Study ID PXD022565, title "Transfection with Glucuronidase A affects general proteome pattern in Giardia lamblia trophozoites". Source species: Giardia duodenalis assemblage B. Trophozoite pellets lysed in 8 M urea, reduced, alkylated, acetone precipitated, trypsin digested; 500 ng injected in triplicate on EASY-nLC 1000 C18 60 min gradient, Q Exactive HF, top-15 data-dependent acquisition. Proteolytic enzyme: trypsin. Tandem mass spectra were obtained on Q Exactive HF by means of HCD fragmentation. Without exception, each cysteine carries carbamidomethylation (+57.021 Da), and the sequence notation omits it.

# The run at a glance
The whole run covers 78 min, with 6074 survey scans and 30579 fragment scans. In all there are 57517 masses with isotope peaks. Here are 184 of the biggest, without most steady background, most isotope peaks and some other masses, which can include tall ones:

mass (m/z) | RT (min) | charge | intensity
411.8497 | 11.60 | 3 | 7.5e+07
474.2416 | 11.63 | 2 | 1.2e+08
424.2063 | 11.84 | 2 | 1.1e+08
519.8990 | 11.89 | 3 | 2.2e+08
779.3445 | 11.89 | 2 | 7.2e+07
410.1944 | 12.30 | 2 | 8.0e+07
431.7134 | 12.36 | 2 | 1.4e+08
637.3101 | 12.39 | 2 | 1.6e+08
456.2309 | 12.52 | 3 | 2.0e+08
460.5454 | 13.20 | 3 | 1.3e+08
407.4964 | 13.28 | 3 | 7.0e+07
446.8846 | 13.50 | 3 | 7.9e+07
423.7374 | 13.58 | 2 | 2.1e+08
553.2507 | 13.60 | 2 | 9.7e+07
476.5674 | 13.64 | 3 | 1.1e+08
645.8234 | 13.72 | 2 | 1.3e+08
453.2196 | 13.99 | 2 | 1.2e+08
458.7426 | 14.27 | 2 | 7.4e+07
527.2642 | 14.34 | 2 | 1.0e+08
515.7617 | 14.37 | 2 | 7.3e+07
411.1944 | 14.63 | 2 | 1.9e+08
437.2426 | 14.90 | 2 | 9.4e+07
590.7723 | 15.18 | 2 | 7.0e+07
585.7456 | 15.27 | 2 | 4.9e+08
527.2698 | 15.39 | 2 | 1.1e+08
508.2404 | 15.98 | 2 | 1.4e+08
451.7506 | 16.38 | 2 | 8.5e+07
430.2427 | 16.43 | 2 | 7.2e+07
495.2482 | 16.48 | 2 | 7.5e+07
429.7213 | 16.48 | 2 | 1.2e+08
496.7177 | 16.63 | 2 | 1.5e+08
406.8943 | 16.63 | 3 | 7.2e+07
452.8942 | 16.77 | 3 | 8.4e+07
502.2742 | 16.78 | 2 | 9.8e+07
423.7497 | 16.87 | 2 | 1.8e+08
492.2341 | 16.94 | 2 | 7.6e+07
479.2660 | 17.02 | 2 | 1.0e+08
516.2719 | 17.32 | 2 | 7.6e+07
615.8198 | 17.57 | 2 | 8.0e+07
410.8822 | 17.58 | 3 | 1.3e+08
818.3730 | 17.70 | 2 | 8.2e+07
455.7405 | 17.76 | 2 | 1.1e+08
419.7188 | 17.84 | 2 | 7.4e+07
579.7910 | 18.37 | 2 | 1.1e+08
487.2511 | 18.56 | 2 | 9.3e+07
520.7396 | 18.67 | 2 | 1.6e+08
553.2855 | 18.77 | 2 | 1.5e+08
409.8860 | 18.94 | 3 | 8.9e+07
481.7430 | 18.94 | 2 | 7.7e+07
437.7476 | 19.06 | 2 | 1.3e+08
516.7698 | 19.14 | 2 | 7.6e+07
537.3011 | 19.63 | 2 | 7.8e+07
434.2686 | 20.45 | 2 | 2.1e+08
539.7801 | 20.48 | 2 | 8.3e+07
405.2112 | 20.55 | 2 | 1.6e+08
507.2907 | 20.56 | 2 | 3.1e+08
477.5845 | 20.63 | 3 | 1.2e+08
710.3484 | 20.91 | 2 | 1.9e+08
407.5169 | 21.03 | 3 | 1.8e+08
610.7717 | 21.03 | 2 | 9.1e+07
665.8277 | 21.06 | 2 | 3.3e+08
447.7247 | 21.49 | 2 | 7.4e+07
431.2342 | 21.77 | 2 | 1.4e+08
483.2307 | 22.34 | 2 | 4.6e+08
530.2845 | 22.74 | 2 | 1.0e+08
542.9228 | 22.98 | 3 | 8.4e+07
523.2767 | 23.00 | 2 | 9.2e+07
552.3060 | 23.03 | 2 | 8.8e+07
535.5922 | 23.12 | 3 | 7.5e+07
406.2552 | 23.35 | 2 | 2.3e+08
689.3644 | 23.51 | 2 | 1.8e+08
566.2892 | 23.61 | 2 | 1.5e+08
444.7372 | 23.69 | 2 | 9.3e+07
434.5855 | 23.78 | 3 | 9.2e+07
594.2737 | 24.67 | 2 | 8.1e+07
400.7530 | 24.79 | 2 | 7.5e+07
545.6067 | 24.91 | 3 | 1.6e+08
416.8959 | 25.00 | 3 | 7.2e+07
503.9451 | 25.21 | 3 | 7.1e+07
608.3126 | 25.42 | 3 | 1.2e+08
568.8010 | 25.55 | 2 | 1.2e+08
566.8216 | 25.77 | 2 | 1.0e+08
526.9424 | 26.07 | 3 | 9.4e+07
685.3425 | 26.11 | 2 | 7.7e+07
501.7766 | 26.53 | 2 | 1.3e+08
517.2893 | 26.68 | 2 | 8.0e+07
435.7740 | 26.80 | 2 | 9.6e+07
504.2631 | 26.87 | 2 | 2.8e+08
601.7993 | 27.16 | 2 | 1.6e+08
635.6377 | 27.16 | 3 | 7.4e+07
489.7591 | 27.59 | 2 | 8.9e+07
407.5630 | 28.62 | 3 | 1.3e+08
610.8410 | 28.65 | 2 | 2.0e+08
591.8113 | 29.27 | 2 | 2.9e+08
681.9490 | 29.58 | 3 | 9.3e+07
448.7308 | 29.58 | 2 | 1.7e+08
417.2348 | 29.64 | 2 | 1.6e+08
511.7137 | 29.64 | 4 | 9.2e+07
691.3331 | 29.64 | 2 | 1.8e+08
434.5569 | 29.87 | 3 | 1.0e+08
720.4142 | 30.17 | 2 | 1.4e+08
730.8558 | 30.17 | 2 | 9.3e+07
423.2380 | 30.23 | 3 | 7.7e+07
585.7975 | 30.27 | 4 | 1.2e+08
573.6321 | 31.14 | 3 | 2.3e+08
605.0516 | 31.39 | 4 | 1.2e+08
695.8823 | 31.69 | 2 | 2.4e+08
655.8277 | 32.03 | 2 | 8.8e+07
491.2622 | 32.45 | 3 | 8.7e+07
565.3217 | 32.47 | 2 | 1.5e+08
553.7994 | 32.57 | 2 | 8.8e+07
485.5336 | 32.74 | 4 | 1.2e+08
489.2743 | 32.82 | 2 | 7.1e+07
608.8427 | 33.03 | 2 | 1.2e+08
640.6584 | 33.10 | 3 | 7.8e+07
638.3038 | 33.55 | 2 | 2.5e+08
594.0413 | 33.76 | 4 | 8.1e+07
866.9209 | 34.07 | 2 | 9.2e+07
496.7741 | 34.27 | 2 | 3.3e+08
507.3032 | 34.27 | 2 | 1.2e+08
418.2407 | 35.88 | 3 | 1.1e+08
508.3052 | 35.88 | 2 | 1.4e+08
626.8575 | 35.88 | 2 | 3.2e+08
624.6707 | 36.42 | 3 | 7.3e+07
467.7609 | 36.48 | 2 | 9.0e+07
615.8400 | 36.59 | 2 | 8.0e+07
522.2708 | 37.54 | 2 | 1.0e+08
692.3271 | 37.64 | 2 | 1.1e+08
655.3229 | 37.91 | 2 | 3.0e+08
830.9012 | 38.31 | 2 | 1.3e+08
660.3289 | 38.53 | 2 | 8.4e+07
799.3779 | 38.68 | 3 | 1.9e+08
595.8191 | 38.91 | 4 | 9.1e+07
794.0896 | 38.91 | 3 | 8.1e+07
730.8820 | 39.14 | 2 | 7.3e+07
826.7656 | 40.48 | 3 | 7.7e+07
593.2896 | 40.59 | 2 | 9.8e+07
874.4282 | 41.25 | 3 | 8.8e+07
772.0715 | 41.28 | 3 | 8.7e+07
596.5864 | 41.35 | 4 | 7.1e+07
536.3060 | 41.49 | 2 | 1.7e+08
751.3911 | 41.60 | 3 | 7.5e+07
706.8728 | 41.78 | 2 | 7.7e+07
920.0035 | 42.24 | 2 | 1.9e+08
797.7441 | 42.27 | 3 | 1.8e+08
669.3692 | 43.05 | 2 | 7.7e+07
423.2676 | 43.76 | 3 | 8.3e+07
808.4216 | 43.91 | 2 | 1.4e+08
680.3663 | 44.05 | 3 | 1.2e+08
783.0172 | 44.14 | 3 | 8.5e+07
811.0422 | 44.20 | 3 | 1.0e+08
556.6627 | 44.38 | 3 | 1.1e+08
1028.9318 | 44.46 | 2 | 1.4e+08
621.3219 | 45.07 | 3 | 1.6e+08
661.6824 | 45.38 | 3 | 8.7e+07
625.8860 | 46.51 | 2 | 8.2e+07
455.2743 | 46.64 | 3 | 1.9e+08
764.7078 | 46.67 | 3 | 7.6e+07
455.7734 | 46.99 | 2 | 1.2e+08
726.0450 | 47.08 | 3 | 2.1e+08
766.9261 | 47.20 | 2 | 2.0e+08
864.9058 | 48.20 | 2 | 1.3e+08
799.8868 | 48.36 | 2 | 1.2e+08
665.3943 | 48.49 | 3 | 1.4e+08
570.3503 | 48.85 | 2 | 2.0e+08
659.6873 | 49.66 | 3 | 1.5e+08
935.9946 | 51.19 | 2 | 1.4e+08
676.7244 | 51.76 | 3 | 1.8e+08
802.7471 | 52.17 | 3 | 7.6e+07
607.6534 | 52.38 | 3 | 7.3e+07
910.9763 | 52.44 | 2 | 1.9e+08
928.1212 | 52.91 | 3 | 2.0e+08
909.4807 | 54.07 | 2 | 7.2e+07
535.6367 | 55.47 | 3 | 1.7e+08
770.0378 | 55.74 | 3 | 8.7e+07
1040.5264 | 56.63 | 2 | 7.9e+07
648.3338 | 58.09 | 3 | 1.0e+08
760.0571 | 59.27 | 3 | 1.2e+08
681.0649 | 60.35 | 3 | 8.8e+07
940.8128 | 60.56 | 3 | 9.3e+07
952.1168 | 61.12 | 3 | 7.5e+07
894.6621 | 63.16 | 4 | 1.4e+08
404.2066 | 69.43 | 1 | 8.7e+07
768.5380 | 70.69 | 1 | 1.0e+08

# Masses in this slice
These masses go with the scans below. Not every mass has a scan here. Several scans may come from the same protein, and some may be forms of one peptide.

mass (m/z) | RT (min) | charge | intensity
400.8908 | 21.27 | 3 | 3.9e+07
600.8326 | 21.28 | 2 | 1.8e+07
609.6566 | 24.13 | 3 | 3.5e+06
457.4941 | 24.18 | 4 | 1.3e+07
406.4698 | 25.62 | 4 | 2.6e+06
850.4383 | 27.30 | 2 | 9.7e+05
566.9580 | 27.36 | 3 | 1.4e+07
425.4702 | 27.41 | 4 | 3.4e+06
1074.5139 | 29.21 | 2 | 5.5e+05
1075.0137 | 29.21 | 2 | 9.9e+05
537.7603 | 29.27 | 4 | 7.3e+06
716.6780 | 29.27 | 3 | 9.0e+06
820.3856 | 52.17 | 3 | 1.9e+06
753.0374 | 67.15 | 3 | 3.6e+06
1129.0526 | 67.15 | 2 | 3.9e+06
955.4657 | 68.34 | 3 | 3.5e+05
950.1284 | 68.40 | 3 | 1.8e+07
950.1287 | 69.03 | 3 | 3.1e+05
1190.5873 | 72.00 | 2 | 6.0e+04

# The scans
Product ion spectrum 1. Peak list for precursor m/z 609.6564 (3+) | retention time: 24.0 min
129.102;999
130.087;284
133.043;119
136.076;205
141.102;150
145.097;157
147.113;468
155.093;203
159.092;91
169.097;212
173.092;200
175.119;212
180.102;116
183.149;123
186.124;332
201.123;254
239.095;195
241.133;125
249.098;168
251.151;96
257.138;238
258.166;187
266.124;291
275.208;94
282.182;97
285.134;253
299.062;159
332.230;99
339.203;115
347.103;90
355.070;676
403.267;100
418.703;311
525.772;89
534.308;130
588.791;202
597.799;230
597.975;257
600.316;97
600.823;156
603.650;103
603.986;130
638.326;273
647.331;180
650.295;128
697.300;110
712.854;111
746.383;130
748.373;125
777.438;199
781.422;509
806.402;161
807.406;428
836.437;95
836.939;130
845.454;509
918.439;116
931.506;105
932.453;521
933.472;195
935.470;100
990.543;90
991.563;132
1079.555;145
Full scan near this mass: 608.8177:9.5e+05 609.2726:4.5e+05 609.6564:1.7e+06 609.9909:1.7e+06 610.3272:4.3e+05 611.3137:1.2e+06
Top candidate: HQALRDDTLGSVMAGKK
How sure: very strong
Next best: none close
Peak annotations: 147.11 (y1), 275.21 (y2), 332.23 (y3), 403.27 (y4), 534.31 (y5), 777.44 (y8), 991.56 (y10), 781.42 (y15^2), 845.45 (y16^2), 266.12 (b2), 418.70 (b7^2), 525.77 (b9^2), 597.80 (b11^2), 647.33 (b12^2), 712.85 (b13^2), 748.37 (b14^2), 129.10 (y1-H2O), 130.09 (y1-NH3), 836.44 (y16-H2O^2), 836.94 (y16-NH3^2), 249.10 (b2-NH3), 588.79 (b11-H2O^2), 638.33 (b12-H2O^2), 603.65 (precursor-H2O^3), 603.99 (precursor-NH3^3)

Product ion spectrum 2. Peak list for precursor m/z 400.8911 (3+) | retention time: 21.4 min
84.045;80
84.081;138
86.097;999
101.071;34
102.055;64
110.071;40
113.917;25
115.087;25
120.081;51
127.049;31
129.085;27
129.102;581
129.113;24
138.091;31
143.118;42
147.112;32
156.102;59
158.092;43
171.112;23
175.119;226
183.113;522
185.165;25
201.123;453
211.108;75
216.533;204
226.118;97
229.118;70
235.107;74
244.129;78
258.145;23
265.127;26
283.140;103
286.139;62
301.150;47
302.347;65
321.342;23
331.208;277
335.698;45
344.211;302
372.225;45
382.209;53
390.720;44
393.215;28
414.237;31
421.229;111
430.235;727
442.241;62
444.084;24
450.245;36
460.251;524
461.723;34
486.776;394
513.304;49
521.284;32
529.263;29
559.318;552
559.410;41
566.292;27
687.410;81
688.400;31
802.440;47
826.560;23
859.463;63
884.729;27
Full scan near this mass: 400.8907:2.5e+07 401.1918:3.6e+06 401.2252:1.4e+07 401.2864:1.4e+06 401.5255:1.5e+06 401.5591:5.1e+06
Top candidate: EVLGDKVEGVR
How sure: very strong
Next best: none close
Peak annotations: 175.12 (y1), 331.21 (y3), 460.25 (y4), 559.32 (y5), 687.41 (y6), 344.21 (y6^2), 802.44 (y7), 859.46 (y8), 430.24 (y8^2), 486.78 (y9^2), 229.12 (b2), 158.09 (y1-NH3), 129.09 (y2-NH3^2), 442.24 (y4-H2O), 335.70 (y6-NH3^2), 421.23 (y8-H2O^2), 211.11 (b2-H2O), 102.06 (a1), 201.12 (a2), 143.12 (internal LG-CO), 171.11 (internal LG), 244.13 (internal DK), 286.14 (internal LGD), 301.15 (internal GDK), 414.24 (internal LGDK), 84.05 (imm. E-H2O), 84.08 (imm. K-NH3), 86.10 (imm. L/I), 129.11 (imm. R)

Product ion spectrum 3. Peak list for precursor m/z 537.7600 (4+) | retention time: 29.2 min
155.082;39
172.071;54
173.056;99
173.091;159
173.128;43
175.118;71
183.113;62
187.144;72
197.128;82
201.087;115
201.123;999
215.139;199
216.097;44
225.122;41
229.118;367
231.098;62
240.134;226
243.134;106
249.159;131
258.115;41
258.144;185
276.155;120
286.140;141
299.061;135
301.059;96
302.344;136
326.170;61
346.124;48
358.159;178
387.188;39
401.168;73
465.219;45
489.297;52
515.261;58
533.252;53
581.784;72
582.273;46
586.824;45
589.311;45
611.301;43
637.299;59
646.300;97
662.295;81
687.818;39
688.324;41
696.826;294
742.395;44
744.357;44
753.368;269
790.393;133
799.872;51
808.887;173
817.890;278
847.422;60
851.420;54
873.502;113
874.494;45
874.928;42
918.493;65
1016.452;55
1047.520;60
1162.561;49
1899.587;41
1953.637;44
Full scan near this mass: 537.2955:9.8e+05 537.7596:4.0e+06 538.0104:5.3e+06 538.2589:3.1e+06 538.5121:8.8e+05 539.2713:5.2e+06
Top candidate: DGIDLELTEDEKKEQEEK
How sure: very strong
Next best: none close
Peak annotations: 276.16 (y2), 533.25 (y4), 662.30 (y5), 790.39 (y6), 918.49 (y7), 1047.52 (y8), 1162.56 (y9), 581.78 (y9^2), 646.30 (y10^2), 696.83 (y11^2), 753.37 (y12^2), 817.89 (y13^2), 173.06 (b2), 286.14 (b3), 401.17 (b4), 387.19 (y3-H2O), 515.26 (y8-H2O^2), 637.30 (y10-H2O^2), 687.82 (y11-H2O^2), 688.32 (y11-NH3^2), 744.36 (y12-H2O^2), 808.89 (y13-H2O^2), 799.87 (b14-NH3^2), 258.14 (a3), 346.12 (internal TED), 358.16 (internal DLE)

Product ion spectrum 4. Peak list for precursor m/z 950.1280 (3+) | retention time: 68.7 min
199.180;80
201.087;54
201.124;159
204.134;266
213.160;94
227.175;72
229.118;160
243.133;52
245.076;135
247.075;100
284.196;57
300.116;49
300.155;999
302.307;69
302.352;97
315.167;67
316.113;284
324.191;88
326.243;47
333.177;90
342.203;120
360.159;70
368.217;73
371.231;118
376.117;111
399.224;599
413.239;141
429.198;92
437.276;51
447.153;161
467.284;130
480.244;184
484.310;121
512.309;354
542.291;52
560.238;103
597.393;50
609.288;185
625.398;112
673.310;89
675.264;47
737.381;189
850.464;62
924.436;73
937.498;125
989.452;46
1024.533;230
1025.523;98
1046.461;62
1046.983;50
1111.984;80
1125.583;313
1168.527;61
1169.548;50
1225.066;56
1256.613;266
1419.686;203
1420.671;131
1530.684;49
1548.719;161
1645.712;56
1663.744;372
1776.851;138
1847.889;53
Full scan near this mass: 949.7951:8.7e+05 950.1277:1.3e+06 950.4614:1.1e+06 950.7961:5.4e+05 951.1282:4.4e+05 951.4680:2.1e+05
Top candidate: GIEVLLMDEAIDEYMTSSLKEFEGK picked at isotope +1
How sure: very strong
Next best: none close
Peak annotations: 204.13 (y2), 333.18 (y3), 480.24 (y4), 609.29 (y5), 737.38 (y6), 850.46 (y7), 937.50 (y8), 1024.53 (y9), 1125.58 (y10), 1256.61 (y11), 1419.69 (y12), 1548.72 (y13), 1663.74 (y14), 1776.85 (y15), 1847.89 (y16), 924.44 (y16^2), 1046.46 (y18^2), 1111.98 (y19^2), 1168.53 (y20^2), 1225.07 (y21^2), 300.16 (b3), 399.22 (b4), 512.31 (b5), 625.40 (b6), 315.17 (y3-H2O), 1530.68 (y13-H2O), 1645.71 (y14-H2O), 371.23 (a4), 484.31 (a5), 597.39 (a6), 199.18 (internal LL-CO), 201.09 (internal EA), 201.12 (internal SL), 213.16 (internal VL), 227.18 (internal LL), 229.12 (internal EV), 243.13 (internal IE), 245.08 (internal DE), 247.08 (internal MD), 316.11 (internal DEA), 324.19 (internal IEV-H2O), 326.24 (internal VLL), 342.20 (internal IEV), 360.16 (internal LMD), 376.12 (internal MDE), 429.20 (internal DEAI), 447.15 (internal MDEA)

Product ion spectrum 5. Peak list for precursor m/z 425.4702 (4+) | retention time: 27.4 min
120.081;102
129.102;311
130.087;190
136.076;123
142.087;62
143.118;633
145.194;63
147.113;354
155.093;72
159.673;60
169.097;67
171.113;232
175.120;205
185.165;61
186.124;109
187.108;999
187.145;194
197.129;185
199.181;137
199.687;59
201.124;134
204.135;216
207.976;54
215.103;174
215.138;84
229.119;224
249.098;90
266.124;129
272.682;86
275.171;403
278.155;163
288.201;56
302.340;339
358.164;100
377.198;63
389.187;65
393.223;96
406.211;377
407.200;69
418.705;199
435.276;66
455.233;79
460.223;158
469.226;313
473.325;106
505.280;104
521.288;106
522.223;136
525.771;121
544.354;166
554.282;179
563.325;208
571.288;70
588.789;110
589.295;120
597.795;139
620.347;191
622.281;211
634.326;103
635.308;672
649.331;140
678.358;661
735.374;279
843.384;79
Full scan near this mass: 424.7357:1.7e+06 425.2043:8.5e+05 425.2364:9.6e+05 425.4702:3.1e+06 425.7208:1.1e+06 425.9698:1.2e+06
Compared with scan 1, the neutral mass is about 128.10 Da lighter. The peaks in common include that scan's b2, b7^2, b9^2, b11^2 and y1. Moved by the same mass: that scan's y3 to 204.14 (y2 here), y4 to 275.17 (y3 here), y5 to 406.21 (y4 here), y8 to 649.33 (y7 here).
Top candidate: HQALRDDTLGSVMAGK
How sure: very strong
Next best: none close
Peak annotations: 147.11 (y1), 204.14 (y2), 275.17 (y3), 406.21 (y4), 505.28 (y5), 649.33 (y7), 266.12 (b2), 418.71 (b7^2), 469.23 (b8^2), 525.77 (b9^2), 554.28 (b10^2), 597.80 (b11^2), 129.10 (y1-H2O), 130.09 (y1-NH3), 186.12 (y2-H2O), 187.11 (y2-NH3), 389.19 (y4-NH3), 249.10 (b2-NH3), 460.22 (b8-H2O^2), 588.79 (b11-H2O^2), 589.30 (b11-H2O^2 M+1)

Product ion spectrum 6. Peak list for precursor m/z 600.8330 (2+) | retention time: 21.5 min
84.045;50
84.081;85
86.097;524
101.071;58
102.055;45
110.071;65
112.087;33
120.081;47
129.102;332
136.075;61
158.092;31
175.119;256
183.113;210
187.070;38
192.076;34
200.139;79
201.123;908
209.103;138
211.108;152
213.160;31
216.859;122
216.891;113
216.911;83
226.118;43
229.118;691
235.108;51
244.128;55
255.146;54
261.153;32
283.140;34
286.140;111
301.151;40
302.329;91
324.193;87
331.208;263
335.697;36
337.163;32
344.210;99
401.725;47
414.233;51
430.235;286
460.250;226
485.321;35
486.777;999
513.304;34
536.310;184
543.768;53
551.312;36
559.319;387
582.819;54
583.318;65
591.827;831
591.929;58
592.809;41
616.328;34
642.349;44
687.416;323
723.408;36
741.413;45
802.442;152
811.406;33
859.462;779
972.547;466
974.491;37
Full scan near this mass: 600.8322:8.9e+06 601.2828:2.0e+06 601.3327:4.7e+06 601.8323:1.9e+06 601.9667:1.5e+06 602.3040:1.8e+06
The same neutral mass as scan 2, at another charge and at about the same time. Shared peaks include that scan's y4, y5, y6, y6^2, y7, y8, y8^2 and y9^2.
Top candidate: EVLGDKVEGVR
How sure: very strong
Next best: none close
Peak annotations: 175.12 (y1), 331.21 (y3), 460.25 (y4), 559.32 (y5), 687.42 (y6), 344.21 (y6^2), 802.44 (y7), 401.73 (y7^2), 859.46 (y8), 430.24 (y8^2), 972.55 (y9), 486.78 (y9^2), 536.31 (y10^2), 229.12 (b2), 642.35 (b6), 741.41 (b7), 158.09 (y1-NH3), 335.70 (y6-NH3^2), 211.11 (b2-H2O), 324.19 (b3-H2O), 723.41 (b7-H2O), 102.06 (a1), 201.12 (a2), 591.83 (precursor-H2O^2), 187.07 (internal EG), 213.16 (internal VL), 244.13 (internal DK), 286.14 (internal LGD), 301.15 (internal GDK), 414.23 (internal LGDK), 84.05 (imm. E-H2O), 84.08 (imm. K-NH3), 86.10 (imm. L/I), 112.09 (imm. R-NH3)

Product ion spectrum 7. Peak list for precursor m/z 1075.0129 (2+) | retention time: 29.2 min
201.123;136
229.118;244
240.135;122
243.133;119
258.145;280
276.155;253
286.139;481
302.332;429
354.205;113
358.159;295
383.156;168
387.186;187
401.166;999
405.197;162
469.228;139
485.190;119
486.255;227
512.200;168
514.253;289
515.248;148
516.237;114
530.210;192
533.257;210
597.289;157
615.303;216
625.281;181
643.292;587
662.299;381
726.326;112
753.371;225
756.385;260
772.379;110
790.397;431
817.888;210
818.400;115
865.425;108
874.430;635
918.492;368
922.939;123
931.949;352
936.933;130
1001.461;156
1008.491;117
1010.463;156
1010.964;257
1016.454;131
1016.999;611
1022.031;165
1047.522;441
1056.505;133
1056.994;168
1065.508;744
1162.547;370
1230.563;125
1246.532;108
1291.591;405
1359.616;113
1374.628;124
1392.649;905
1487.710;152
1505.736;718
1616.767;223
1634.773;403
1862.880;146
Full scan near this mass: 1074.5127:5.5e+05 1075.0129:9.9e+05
Top candidate: DGIDLELTEDEKKEQEEK picked at isotope +1
How sure: very strong
Next best: none close
Peak annotations: 276.16 (y2), 405.20 (y3), 533.26 (y4), 662.30 (y5), 790.40 (y6), 918.49 (y7), 1047.52 (y8), 1162.55 (y9), 1291.59 (y10), 1392.65 (y11), 1505.74 (y12), 753.37 (y12^2), 1634.77 (y13), 817.89 (y13^2), 874.43 (y14^2), 1862.88 (y15), 931.95 (y15^2), 1017.00 (y17^2), 286.14 (b3), 401.17 (b4), 514.25 (b5), 643.29 (b6), 756.39 (b7), 936.93 (b16^2), 1001.46 (b17^2), 387.19 (y3-H2O), 515.25 (y4-H2O), 516.24 (y4-NH3), 772.38 (y6-H2O), 1374.63 (y11-H2O), 1487.71 (y12-H2O), 1616.77 (y13-H2O), 865.43 (y14-H2O^2), 922.94 (y15-H2O^2), 1008.49 (y17-NH3^2), 383.16 (b4-H2O), 625.28 (b6-H2O), 258.15 (a3), 486.26 (a5), 1065.51 (precursor-H2O^2), 201.12 (internal ID-CO), 229.12 (internal ID), 243.13 (internal LE), 358.16 (internal DLE)

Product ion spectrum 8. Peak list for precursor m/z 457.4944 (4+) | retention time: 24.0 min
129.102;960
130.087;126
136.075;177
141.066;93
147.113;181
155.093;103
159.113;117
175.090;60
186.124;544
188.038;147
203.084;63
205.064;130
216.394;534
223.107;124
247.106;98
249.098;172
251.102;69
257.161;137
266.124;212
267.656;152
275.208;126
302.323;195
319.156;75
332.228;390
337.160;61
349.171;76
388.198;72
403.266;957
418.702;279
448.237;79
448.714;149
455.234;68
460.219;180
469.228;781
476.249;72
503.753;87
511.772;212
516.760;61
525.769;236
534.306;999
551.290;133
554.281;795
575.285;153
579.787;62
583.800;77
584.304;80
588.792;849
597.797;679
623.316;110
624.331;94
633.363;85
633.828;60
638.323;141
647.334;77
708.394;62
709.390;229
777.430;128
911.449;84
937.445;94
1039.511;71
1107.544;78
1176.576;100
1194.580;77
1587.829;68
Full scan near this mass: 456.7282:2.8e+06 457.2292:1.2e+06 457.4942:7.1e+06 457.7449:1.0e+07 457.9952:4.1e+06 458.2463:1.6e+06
Same neutral mass as scan 1, in a different charge state and at about the same time. The peaks in common include that scan's b11^2, b12^2, y1, y2, y3, y4, y5 and y8.
Top candidate: HQALRDDTLGSVMAGKK
How sure: very strong
Next best: none close
Peak annotations: 147.11 (y1), 275.21 (y2), 332.23 (y3), 403.27 (y4), 534.31 (y5), 267.66 (y5^2), 777.43 (y8), 266.12 (b2), 337.16 (b3), 418.70 (b7^2), 937.45 (b8), 469.23 (b8^2), 525.77 (b9^2), 1107.54 (b10), 554.28 (b10^2), 1194.58 (b11), 597.80 (b11^2), 647.33 (b12^2), 129.10 (y1-H2O), 130.09 (y1-NH3), 249.10 (b2-NH3), 319.16 (b3-H2O), 460.22 (b8-H2O^2), 516.76 (b9-H2O^2), 1176.58 (b11-H2O), 588.79 (b11-H2O^2), 638.32 (b12-H2O^2), 175.09 (internal MA-CO), 186.12 (internal GK), 203.08 (internal MA), 257.16 (internal AGK), 388.20 (internal MAGK)

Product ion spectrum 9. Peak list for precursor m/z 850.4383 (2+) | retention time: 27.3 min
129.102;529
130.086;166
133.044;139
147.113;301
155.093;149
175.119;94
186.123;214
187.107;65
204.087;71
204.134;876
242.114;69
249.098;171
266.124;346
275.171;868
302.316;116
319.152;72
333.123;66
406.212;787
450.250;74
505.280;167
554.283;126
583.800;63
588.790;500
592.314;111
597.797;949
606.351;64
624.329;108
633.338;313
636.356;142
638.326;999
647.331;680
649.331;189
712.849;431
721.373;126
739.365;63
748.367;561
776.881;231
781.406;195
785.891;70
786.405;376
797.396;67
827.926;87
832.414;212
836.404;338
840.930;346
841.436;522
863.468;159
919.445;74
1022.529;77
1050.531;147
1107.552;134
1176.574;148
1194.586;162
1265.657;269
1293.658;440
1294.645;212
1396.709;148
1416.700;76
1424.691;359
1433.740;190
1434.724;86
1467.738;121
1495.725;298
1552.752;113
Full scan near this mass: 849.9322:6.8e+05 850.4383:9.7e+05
Top candidate: HQALRDDTLGSVMAGK picked at isotope +1
How sure: very strong
Next best: none close
Peak annotations: 147.11 (y1), 204.13 (y2), 275.17 (y3), 406.21 (y4), 505.28 (y5), 592.31 (y6), 649.33 (y7), 863.47 (y9), 1433.74 (y14), 781.41 (y15^2), 266.12 (b2), 450.25 (b4), 606.35 (b5), 721.37 (b6), 836.40 (b7), 1050.53 (b9), 1107.55 (b10), 554.28 (b10^2), 1194.59 (b11), 597.80 (b11^2), 1293.66 (b12), 647.33 (b12^2), 1424.69 (b13), 712.85 (b13^2), 1495.73 (b14), 748.37 (b14^2), 1552.75 (b15), 776.88 (b15^2), 129.10 (y1-H2O), 130.09 (y1-NH3), 186.12 (y2-H2O), 187.11 (y2-NH3), 1416.70 (y14-NH3), 249.10 (b2-NH3), 319.15 (b3-H2O), 919.45 (b8-H2O), 1176.57 (b11-H2O), 588.79 (b11-H2O^2), 638.33 (b12-H2O^2), 739.37 (b14-H2O^2), 1265.66 (a12), 1396.71 (a13), 1467.74 (a14), 840.93 (precursor-H2O^2), 841.44 (precursor-H2O^2 M+1)

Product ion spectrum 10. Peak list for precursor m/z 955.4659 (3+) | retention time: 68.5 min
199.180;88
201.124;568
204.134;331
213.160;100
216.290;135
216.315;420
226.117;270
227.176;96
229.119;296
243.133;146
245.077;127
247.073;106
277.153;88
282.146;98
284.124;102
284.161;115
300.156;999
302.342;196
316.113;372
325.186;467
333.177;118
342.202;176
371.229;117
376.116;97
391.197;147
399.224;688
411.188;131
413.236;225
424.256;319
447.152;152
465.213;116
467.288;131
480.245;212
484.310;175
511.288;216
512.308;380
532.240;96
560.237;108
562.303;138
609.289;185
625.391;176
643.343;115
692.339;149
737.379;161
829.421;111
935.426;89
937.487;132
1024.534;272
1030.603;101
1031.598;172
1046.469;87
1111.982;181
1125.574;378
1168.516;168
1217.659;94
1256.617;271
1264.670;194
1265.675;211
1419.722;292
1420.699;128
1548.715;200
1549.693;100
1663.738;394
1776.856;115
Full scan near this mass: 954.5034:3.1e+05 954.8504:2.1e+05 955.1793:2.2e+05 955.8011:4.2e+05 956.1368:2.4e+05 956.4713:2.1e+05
Top candidate: GIEVLLM(+15.99)DEAIDEYMTSSLKEFEGK picked at isotope +1
How sure: very strong
Next best: none close
Peak annotations: 204.13 (y2), 333.18 (y3), 480.25 (y4), 609.29 (y5), 737.38 (y6), 937.49 (y8), 1024.53 (y9), 1125.57 (y10), 1256.62 (y11), 1548.72 (y13), 1663.74 (y14), 1776.86 (y15), 1046.47 (y18^2), 300.16 (b3), 399.22 (b4), 512.31 (b5), 625.39 (b6), 282.15 (b3-H2O), 371.23 (a4), 484.31 (a5), 316.11 (internal DEA), 342.20 (internal IEV)

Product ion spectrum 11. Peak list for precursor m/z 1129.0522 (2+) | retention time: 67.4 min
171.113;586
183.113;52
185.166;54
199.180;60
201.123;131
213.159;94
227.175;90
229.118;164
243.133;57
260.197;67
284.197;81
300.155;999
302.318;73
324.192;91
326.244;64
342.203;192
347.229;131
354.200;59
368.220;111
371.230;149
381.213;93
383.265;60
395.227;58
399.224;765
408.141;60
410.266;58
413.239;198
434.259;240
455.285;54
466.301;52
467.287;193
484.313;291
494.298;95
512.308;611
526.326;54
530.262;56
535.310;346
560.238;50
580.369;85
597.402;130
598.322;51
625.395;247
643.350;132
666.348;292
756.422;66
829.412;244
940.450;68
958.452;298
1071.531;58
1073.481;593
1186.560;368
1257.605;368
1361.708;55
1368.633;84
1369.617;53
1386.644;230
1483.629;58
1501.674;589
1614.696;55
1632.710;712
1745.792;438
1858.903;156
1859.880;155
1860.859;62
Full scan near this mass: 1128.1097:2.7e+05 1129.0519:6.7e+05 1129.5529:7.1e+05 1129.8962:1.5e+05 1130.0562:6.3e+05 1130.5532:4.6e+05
Top candidate: GIEVLLMDEAIDEYMTSSLK
How sure: very strong
Next best: none close
Peak annotations: 260.20 (y2), 347.23 (y3), 434.26 (y4), 535.31 (y5), 666.35 (y6), 829.41 (y7), 958.45 (y8), 1073.48 (y9), 1186.56 (y10), 1257.61 (y11), 1386.64 (y12), 1501.67 (y13), 1632.71 (y14), 1745.79 (y15), 171.11 (b2), 300.16 (b3), 399.22 (b4), 512.31 (b5), 625.40 (b6), 1071.53 (b10), 940.45 (y8-H2O), 1368.63 (y12-H2O), 1369.62 (y12-NH3), 1614.70 (y14-H2O), 381.21 (b4-H2O), 494.30 (b5-H2O), 371.23 (a4), 484.31 (a5), 183.11 (internal SL-H2O), 185.17 (internal VL-CO), 199.18 (internal LL-CO), 201.12 (internal SL), 213.16 (internal VL), 227.18 (internal LL), 229.12 (internal EV), 243.13 (internal IE), 324.19 (internal IEV-H2O), 326.24 (internal VLL), 342.20 (internal IEV), 408.14 (internal DEY), 455.29 (internal IEVL)

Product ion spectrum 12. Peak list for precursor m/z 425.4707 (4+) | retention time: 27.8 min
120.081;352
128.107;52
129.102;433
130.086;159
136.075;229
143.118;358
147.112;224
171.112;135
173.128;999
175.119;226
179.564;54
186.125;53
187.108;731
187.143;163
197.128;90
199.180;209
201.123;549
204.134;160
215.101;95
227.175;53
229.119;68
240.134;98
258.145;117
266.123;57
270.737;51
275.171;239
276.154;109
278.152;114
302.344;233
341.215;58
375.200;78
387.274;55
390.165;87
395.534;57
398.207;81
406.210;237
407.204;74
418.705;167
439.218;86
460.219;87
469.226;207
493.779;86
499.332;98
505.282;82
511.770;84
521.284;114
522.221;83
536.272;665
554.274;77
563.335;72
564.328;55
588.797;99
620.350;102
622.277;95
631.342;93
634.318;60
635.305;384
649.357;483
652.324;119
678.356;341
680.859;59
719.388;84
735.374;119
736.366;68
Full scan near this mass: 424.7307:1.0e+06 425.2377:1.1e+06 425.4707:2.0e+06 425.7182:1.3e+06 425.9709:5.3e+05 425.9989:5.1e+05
Same precursor as scan 5 and at about the same time. Recurring here: that scan's b7^2, b8^2, b10^2, y1, y2, y3, y4 and y5.
Top candidate: HQALRDDTLGSVMAGK
How sure: very strong
Next best: none close
Peak annotations: 147.11 (y1), 204.13 (y2), 275.17 (y3), 406.21 (y4), 505.28 (y5), 266.12 (b2), 418.71 (b7^2), 469.23 (b8^2), 554.27 (b10^2), 129.10 (y1-H2O), 130.09 (y1-NH3), 186.13 (y2-H2O), 187.11 (y2-NH3), 258.15 (y3-NH3), 460.22 (b8-H2O^2), 588.80 (b11-H2O^2)

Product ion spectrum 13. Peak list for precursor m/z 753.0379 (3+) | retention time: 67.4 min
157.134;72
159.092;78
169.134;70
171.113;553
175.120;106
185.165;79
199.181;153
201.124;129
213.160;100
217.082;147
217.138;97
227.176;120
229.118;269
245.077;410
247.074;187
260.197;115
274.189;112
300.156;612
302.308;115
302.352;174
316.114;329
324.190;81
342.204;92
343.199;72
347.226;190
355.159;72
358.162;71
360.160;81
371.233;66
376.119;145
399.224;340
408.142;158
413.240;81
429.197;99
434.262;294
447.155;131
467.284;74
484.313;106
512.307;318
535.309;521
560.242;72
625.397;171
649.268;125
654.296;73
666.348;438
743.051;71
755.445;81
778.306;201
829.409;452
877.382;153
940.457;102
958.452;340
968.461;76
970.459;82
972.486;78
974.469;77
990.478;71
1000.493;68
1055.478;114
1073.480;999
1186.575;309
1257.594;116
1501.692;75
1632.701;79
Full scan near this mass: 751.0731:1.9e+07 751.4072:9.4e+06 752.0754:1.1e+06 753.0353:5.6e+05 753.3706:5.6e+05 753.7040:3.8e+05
The same neutral mass as scan 11, in a different charge state and at about the same time. Shared peaks include scan 11's y6, y7, y8, y9, y10, y11, y13 and y14.
Top candidate: GIEVLLMDEAIDEYMTSSLK
How sure: very strong
Next best: none close
Peak annotations: 260.20 (y2), 347.23 (y3), 434.26 (y4), 535.31 (y5), 666.35 (y6), 829.41 (y7), 958.45 (y8), 1073.48 (y9), 1186.58 (y10), 1257.59 (y11), 1501.69 (y13), 1632.70 (y14), 171.11 (b2), 300.16 (b3), 399.22 (b4), 512.31 (b5), 625.40 (b6), 1000.49 (b9), 940.46 (y8-H2O), 1055.48 (y9-H2O), 970.46 (y17-H2O^2), 484.31 (a5), 185.17 (internal VL-CO), 199.18 (internal LL-CO), 201.12 (internal SL), 213.16 (internal VL), 217.08 (internal DE-CO), 227.18 (internal LL), 229.12 (internal EV), 245.08 (internal DE), 247.07 (internal MD), 316.11 (internal DEA), 324.19 (internal IEV-H2O), 342.20 (internal IEV), 358.16 (internal IDE), 360.16 (internal LMD), 376.12 (internal MDE), 408.14 (internal DEY), 429.20 (internal DEAI), 447.16 (internal MDEA)

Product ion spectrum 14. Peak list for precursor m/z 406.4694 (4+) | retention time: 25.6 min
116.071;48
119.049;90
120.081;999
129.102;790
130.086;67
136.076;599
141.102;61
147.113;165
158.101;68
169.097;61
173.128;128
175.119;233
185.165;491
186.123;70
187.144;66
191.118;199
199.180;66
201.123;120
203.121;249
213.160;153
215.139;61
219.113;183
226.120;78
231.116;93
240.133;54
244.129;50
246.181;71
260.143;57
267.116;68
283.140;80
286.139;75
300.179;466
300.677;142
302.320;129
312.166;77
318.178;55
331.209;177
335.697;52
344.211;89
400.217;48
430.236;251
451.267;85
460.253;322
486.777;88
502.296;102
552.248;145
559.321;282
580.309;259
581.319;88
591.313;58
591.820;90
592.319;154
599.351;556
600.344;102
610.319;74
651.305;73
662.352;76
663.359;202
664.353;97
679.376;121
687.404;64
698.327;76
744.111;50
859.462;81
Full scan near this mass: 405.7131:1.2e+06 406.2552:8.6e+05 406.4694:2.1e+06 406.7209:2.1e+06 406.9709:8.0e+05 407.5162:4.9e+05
Relative to scan 2, this peptide measures about 422.20 Da heavier. Recurring here: that scan's y1, y3, y4, y5, y6^2, y8, y8^2 and y9^2.
Top candidate: YMKEVLGDKVEGVR
How sure: very strong
Next best: none close
Peak annotations: 175.12 (y1), 331.21 (y3), 460.25 (y4), 559.32 (y5), 344.21 (y6^2), 859.46 (y8), 430.24 (y8^2), 486.78 (y9^2), 552.25 (b4), 335.70 (y6-NH3^2), 592.32 (y11-NH3^2), 267.12 (a2), 286.14 (internal LGD), 400.22 (internal GDKV), 136.08 (imm. Y)

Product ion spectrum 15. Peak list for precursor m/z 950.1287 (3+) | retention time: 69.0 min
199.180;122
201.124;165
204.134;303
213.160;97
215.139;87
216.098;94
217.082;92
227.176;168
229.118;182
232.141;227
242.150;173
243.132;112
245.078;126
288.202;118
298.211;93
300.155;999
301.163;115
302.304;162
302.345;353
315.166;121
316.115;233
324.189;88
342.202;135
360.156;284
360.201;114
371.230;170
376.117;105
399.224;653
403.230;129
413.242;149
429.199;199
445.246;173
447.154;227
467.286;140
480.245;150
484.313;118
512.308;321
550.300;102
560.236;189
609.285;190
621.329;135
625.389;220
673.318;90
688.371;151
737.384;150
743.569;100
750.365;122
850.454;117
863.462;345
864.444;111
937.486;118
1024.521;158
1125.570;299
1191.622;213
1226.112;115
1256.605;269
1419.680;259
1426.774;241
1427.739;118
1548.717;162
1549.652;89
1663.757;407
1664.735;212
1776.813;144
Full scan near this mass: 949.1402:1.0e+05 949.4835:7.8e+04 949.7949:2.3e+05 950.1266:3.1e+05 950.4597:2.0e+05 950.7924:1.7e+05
Top candidate: GIEVLLMDEAIDEYMTSSLKEFEGK picked at isotope +1
How sure: very strong
Next best: none close
Peak annotations: 204.13 (y2), 480.25 (y4), 609.29 (y5), 737.38 (y6), 850.45 (y7), 937.49 (y8), 1024.52 (y9), 1125.57 (y10), 1256.61 (y11), 1419.68 (y12), 1548.72 (y13), 1663.76 (y14), 1776.81 (y15), 300.16 (b3), 399.22 (b4), 512.31 (b5), 625.39 (b6), 315.17 (y3-H2O), 371.23 (a4), 484.31 (a5), 199.18 (internal LL-CO), 201.12 (internal SL), 213.16 (internal VL), 215.14 (internal IE-CO), 217.08 (internal DE-CO), 227.18 (internal LL), 229.12 (internal EV), 243.13 (internal IE), 245.08 (internal DE), 316.12 (internal DEA), 324.19 (internal IEV-H2O), 342.20 (internal IEV), 360.16 (internal LMD), 376.12 (internal MDE), 447.15 (internal MDEA)

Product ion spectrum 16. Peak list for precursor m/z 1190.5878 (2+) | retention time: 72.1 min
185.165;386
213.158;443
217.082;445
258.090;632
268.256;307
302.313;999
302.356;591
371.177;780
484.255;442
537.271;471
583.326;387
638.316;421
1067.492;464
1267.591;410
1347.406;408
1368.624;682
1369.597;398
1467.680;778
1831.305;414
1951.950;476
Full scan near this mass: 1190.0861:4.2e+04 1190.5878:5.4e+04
Top candidate: LVDTPCILVTAEWGWTATMSK picked at isotope +1
How sure: strong
Next best: none close
Peak annotations: 537.27 (y5), 638.32 (y6), 1067.49 (y9), 1267.59 (y11), 1368.62 (y12), 1467.68 (y13), 213.16 (b2), 185.17 (a2), 371.18 (internal PCI), 484.26 (internal PCIL), 583.33 (internal PCILV)

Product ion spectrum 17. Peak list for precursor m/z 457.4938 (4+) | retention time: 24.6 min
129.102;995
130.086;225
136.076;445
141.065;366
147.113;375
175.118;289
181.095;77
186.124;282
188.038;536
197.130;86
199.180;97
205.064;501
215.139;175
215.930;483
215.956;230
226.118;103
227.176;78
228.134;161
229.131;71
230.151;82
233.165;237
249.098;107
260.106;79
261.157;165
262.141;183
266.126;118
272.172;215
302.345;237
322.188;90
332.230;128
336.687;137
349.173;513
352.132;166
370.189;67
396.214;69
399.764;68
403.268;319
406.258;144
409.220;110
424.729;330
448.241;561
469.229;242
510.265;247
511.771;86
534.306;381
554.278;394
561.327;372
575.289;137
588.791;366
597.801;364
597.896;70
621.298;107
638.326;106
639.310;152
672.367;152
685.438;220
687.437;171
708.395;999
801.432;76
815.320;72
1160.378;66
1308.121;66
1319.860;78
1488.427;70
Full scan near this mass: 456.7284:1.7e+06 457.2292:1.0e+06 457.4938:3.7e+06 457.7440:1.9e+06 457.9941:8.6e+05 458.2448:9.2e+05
The same neutral mass as scan 1, in a different charge state. Recurring here: that scan's b2, b11^2, y1, y3, y4 and y5.
Top candidate: HQALRDDTLGSVMAGKK
How sure: very strong
Next best: none close
Peak annotations: 147.11 (y1), 332.23 (y3), 403.27 (y4), 534.31 (y5), 266.13 (b2), 469.23 (b8^2), 554.28 (b10^2), 597.80 (b11^2), 129.10 (y1-H2O), 130.09 (y1-NH3), 249.10 (b2-NH3), 588.79 (b11-H2O^2), 638.33 (b12-H2O^2), 260.11 (internal MAG)

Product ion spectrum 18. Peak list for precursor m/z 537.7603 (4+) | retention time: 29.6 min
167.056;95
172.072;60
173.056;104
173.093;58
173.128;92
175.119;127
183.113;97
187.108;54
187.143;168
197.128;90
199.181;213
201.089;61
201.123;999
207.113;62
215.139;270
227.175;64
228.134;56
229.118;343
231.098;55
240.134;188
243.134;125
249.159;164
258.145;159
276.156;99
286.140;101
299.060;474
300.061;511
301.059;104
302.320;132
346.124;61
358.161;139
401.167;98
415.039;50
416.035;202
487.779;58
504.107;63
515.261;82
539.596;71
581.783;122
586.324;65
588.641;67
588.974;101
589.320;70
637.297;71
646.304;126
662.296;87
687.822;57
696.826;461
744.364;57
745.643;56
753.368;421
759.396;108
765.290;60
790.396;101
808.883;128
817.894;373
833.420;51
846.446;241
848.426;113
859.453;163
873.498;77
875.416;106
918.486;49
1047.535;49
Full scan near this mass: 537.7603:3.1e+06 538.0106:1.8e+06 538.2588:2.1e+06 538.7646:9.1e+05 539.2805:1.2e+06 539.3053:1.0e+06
The same precursor as scan 3 and at about the same time. The peaks in common include scan 3's y6, y7, y8, y9^2, y10^2, y11^2, y12^2 and y13^2.
Top candidate: DGIDLELTEDEKKEQEEK
How sure: very strong
Next best: none close
Peak annotations: 276.16 (y2), 662.30 (y5), 790.40 (y6), 918.49 (y7), 1047.54 (y8), 581.78 (y9^2), 646.30 (y10^2), 696.83 (y11^2), 753.37 (y12^2), 817.89 (y13^2), 173.06 (b2), 286.14 (b3), 401.17 (b4), 515.26 (y8-H2O^2), 637.30 (y10-H2O^2), 687.82 (y11-H2O^2), 744.36 (y12-H2O^2), 808.88 (y13-H2O^2), 258.15 (a3), 346.12 (internal TED), 358.16 (internal DLE)

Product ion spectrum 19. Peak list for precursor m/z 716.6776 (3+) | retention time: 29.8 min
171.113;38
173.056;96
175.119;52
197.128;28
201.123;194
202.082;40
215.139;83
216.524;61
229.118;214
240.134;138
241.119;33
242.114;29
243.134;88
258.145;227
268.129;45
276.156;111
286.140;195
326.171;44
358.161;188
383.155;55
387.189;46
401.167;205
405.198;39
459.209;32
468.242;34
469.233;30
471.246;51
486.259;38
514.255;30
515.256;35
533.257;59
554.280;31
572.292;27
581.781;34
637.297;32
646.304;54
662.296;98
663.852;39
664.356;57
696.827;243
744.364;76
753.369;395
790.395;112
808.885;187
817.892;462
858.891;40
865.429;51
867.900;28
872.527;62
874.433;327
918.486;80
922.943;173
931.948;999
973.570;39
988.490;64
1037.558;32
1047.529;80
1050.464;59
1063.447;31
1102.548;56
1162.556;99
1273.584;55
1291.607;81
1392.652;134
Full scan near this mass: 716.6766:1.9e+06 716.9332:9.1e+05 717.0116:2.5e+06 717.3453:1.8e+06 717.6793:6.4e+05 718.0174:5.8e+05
The same neutral mass as scan 3, at another charge. The peaks in common include scan 3's y7, y8, y9, y9^2, y10^2, y11^2, y12^2 and y13^2.
Top candidate: DGIDLELTEDEKKEQEEK
How sure: very strong
Next best: none close
Peak annotations: 276.16 (y2), 405.20 (y3), 533.26 (y4), 662.30 (y5), 790.40 (y6), 918.49 (y7), 1047.53 (y8), 1162.56 (y9), 581.78 (y9^2), 1291.61 (y10), 646.30 (y10^2), 1392.65 (y11), 696.83 (y11^2), 753.37 (y12^2), 817.89 (y13^2), 874.43 (y14^2), 931.95 (y15^2), 988.49 (y16^2), 173.06 (b2), 286.14 (b3), 401.17 (b4), 514.26 (b5), 387.19 (y3-H2O), 1273.58 (y10-H2O), 637.30 (y10-H2O^2), 744.36 (y12-H2O^2), 808.89 (y13-H2O^2), 865.43 (y14-H2O^2), 922.94 (y15-H2O^2), 268.13 (b3-H2O), 383.16 (b4-H2O), 258.15 (a3), 486.26 (a5), 171.11 (internal GI), 197.13 (internal LT-H2O), 201.12 (internal ID-CO), 215.14 (internal LT), 229.12 (internal ID), 243.13 (internal LE), 358.16 (internal DLE), 459.21 (internal LTED), 471.25 (internal IDLE)

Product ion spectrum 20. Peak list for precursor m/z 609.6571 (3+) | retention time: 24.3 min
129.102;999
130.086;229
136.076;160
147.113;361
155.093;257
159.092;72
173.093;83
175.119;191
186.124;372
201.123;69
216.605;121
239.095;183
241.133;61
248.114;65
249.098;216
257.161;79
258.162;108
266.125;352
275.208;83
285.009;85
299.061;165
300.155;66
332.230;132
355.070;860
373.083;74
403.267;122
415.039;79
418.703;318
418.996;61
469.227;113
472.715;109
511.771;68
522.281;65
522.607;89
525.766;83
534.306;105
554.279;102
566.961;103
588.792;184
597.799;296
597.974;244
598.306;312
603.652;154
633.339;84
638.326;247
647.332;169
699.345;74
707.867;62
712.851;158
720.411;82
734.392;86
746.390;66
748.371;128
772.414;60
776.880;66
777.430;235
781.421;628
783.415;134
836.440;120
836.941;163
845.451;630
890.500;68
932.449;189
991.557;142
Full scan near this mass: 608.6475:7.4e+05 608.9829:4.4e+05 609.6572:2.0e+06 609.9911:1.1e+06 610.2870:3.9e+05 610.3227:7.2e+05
The same neutral mass as scan 8, in a different charge state and at about the same time. Shared peaks include that scan's b11^2, b12^2, y1, y2, y3, y4, y5 and y8.
Top candidate: HQALRDDTLGSVMAGKK
How sure: very strong
Next best: none close
Peak annotations: 147.11 (y1), 275.21 (y2), 332.23 (y3), 403.27 (y4), 534.31 (y5), 720.41 (y7), 777.43 (y8), 991.56 (y10), 781.42 (y15^2), 845.45 (y16^2), 266.13 (b2), 418.70 (b7^2), 469.23 (b8^2), 525.77 (b9^2), 554.28 (b10^2), 597.80 (b11^2), 647.33 (b12^2), 712.85 (b13^2), 748.37 (b14^2), 776.88 (b15^2), 129.10 (y1-H2O), 130.09 (y1-NH3), 772.41 (y15-H2O^2), 836.44 (y16-H2O^2), 836.94 (y16-NH3^2), 248.11 (b2-H2O), 249.10 (b2-NH3), 588.79 (b11-H2O^2), 638.33 (b12-H2O^2), 603.65 (precursor-H2O^3), 186.12 (internal GK), 257.16 (internal AGK), 598.31 (b11^2 M+1)

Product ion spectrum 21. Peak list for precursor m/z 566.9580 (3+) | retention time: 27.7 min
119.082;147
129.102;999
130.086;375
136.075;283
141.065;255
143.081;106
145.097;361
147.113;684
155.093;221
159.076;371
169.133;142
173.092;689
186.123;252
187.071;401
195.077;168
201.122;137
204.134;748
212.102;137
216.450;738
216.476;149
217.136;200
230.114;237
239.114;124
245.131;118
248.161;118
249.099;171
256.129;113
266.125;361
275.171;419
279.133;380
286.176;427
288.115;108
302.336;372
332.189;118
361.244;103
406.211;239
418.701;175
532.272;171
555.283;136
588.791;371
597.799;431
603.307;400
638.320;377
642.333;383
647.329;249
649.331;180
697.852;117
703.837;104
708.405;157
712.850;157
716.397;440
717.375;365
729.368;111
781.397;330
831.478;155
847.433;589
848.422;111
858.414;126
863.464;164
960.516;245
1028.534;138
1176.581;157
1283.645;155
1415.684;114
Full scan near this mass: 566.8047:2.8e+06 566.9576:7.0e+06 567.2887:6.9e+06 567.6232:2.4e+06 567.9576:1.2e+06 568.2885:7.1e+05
Same neutral mass as scan 5, at another charge and at about the same time. Shared peaks include scan 5's b2, b7^2, b11^2, y1, y2, y3, y4 and y7.
Top candidate: HQALRDDTLGSVMAGK
How sure: very strong
Next best: none close
Peak annotations: 147.11 (y1), 204.13 (y2), 275.17 (y3), 406.21 (y4), 649.33 (y7), 863.46 (y9), 717.38 (y14^2), 781.40 (y15^2), 266.13 (b2), 418.70 (b7^2), 597.80 (b11^2), 647.33 (b12^2), 712.85 (b13^2), 129.10 (y1-H2O), 130.09 (y1-NH3), 186.12 (y2-H2O), 249.10 (b2-NH3), 1176.58 (b11-H2O), 588.79 (b11-H2O^2), 638.32 (b12-H2O^2)

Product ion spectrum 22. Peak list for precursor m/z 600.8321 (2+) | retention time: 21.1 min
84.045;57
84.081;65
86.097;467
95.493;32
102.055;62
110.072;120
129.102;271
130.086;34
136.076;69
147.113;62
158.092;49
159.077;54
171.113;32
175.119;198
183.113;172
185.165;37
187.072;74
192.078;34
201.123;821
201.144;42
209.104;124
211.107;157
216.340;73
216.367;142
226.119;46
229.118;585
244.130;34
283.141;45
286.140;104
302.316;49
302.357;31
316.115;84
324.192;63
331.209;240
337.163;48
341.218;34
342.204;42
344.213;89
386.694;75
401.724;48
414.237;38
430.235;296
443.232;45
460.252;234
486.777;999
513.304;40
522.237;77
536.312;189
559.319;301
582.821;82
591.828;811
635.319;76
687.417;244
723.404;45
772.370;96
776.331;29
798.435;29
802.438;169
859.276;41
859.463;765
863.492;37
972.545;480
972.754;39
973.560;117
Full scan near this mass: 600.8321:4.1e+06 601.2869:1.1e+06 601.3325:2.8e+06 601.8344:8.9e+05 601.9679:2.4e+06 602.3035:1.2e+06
Same precursor as scan 6 and at about the same time. The peaks in common include that scan's y6^2, y7, y7^2, y8, y8^2, y9, y9^2 and y10^2.
Top candidate: EVLGDKVEGVR
How sure: very strong
Next best: none close
Peak annotations: 175.12 (y1), 331.21 (y3), 460.25 (y4), 559.32 (y5), 687.42 (y6), 344.21 (y6^2), 802.44 (y7), 401.72 (y7^2), 859.46 (y8), 430.24 (y8^2), 972.55 (y9), 486.78 (y9^2), 536.31 (y10^2), 229.12 (b2), 342.20 (b3), 158.09 (y1-NH3), 211.11 (b2-H2O), 324.19 (b3-H2O), 723.40 (b7-H2O), 102.06 (a1), 201.12 (a2), 591.83 (precursor-H2O^2), 159.08 (internal EG-CO), 171.11 (internal LG), 187.07 (internal EG), 244.13 (internal DK), 286.14 (internal LGD), 414.24 (internal LGDK), 84.05 (imm. E-H2O), 84.08 (imm. K-NH3), 86.10 (imm. L/I)

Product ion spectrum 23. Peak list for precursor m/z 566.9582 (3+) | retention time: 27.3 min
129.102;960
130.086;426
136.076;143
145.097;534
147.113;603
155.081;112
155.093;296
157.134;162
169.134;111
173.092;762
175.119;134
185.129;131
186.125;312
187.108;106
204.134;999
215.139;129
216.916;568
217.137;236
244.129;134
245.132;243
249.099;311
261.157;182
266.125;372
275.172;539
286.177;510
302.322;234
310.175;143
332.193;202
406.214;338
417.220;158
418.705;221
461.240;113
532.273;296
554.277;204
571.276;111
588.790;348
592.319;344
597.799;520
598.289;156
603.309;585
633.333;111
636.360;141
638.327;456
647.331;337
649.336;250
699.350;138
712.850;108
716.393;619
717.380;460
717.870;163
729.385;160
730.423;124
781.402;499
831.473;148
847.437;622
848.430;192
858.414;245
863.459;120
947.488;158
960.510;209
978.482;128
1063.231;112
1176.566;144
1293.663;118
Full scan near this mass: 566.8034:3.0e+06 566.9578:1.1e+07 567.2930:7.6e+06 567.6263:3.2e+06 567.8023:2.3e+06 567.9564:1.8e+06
The same precursor as scan 21 and at about the same time. Recurring here: scan 21's y1, y2, y3, y4, y7, y9, y14^2 and y15^2.
Top candidate: HQALRDDTLGSVMAGK
How sure: very strong
Next best: none close
Peak annotations: 147.11 (y1), 204.13 (y2), 275.17 (y3), 406.21 (y4), 592.32 (y6), 649.34 (y7), 863.46 (y9), 978.48 (y10), 717.38 (y14^2), 781.40 (y15^2), 266.13 (b2), 418.71 (b7^2), 554.28 (b10^2), 597.80 (b11^2), 1293.66 (b12), 647.33 (b12^2), 712.85 (b13^2), 129.10 (y1-H2O), 130.09 (y1-NH3), 186.13 (y2-H2O), 187.11 (y2-NH3), 249.10 (b2-NH3), 1176.57 (b11-H2O), 588.79 (b11-H2O^2), 638.33 (b12-H2O^2), 157.13 (internal AL-CO), 185.13 (internal AL), 215.14 (internal TL), 244.13 (internal GSV)

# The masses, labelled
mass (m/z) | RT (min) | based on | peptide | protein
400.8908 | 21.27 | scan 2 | EVLGDKVEGVR | Heat shock protein HSP 90-alpha (A0A132NU17)
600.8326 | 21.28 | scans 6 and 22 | EVLGDKVEGVR | Heat shock protein HSP 90-alpha (A0A132NU17)
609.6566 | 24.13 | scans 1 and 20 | HQALRDDTLGSVMAGKK | Heat shock protein HSP 90-alpha (A0A132NU17)
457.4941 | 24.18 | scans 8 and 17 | HQALRDDTLGSVMAGKK | Heat shock protein HSP 90-alpha (A0A132NU17)
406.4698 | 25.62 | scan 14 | YMKEVLGDKVEGVR | Heat shock protein HSP 90-alpha (A0A132NU17)
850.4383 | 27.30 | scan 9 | HQALRDDTLGSVMAGK picked at isotope +1 | Heat shock protein HSP 90-alpha (A0A132NU17)
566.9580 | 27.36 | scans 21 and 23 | HQALRDDTLGSVMAGK | Heat shock protein HSP 90-alpha (A0A132NU17)
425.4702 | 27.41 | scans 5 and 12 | HQALRDDTLGSVMAGK | Heat shock protein HSP 90-alpha (A0A132NU17)
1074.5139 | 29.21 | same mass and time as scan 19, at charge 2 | DGIDLELTEDEKKEQEEK | Heat shock protein HSP 90-alpha (A0A132NU17)
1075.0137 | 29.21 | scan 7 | DGIDLELTEDEKKEQEEK picked at isotope +1 | Heat shock protein HSP 90-alpha (A0A132NU17)
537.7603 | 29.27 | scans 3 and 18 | DGIDLELTEDEKKEQEEK | Heat shock protein HSP 90-alpha (A0A132NU17)
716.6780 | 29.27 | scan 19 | DGIDLELTEDEKKEQEEK | Heat shock protein HSP 90-alpha (A0A132NU17)
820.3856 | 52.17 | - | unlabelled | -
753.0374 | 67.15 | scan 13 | GIEVLLMDEAIDEYMTSSLK | Heat shock protein HSP 90-alpha (A0A132NU17)
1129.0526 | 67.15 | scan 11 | GIEVLLMDEAIDEYMTSSLK | Heat shock protein HSP 90-alpha (A0A132NU17)
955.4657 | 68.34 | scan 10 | GIEVLLM(+15.99)DEAIDEYMTSSLKEFEGK picked at isotope +1 | Heat shock protein HSP 90-alpha (A0A132NU17)
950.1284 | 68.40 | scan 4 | GIEVLLMDEAIDEYMTSSLKEFEGK picked at isotope +1 | Heat shock protein HSP 90-alpha (A0A132NU17)
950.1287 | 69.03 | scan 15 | GIEVLLMDEAIDEYMTSSLKEFEGK picked at isotope +1 | Heat shock protein HSP 90-alpha (A0A132NU17)
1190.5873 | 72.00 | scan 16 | LVDTPCILVTAEWGWTATMSK picked at isotope +1 | Heat shock protein HSP 90-alpha (A0A132NU17)

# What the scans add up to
- Scans 1, 2, 3, 4, 5, 6, 7, 8, 9, 10, 11, 12, 13, 14, 15, 16, 17, 18, 19, 20, 21, 22 and 23: 8 peptides of Heat shock protein HSP 90-alpha (QR46_2446, A0A132NU17). These scans cover residues 169-193, 201-218, 228-241, 247-267 and 271-287 of its 379 residues.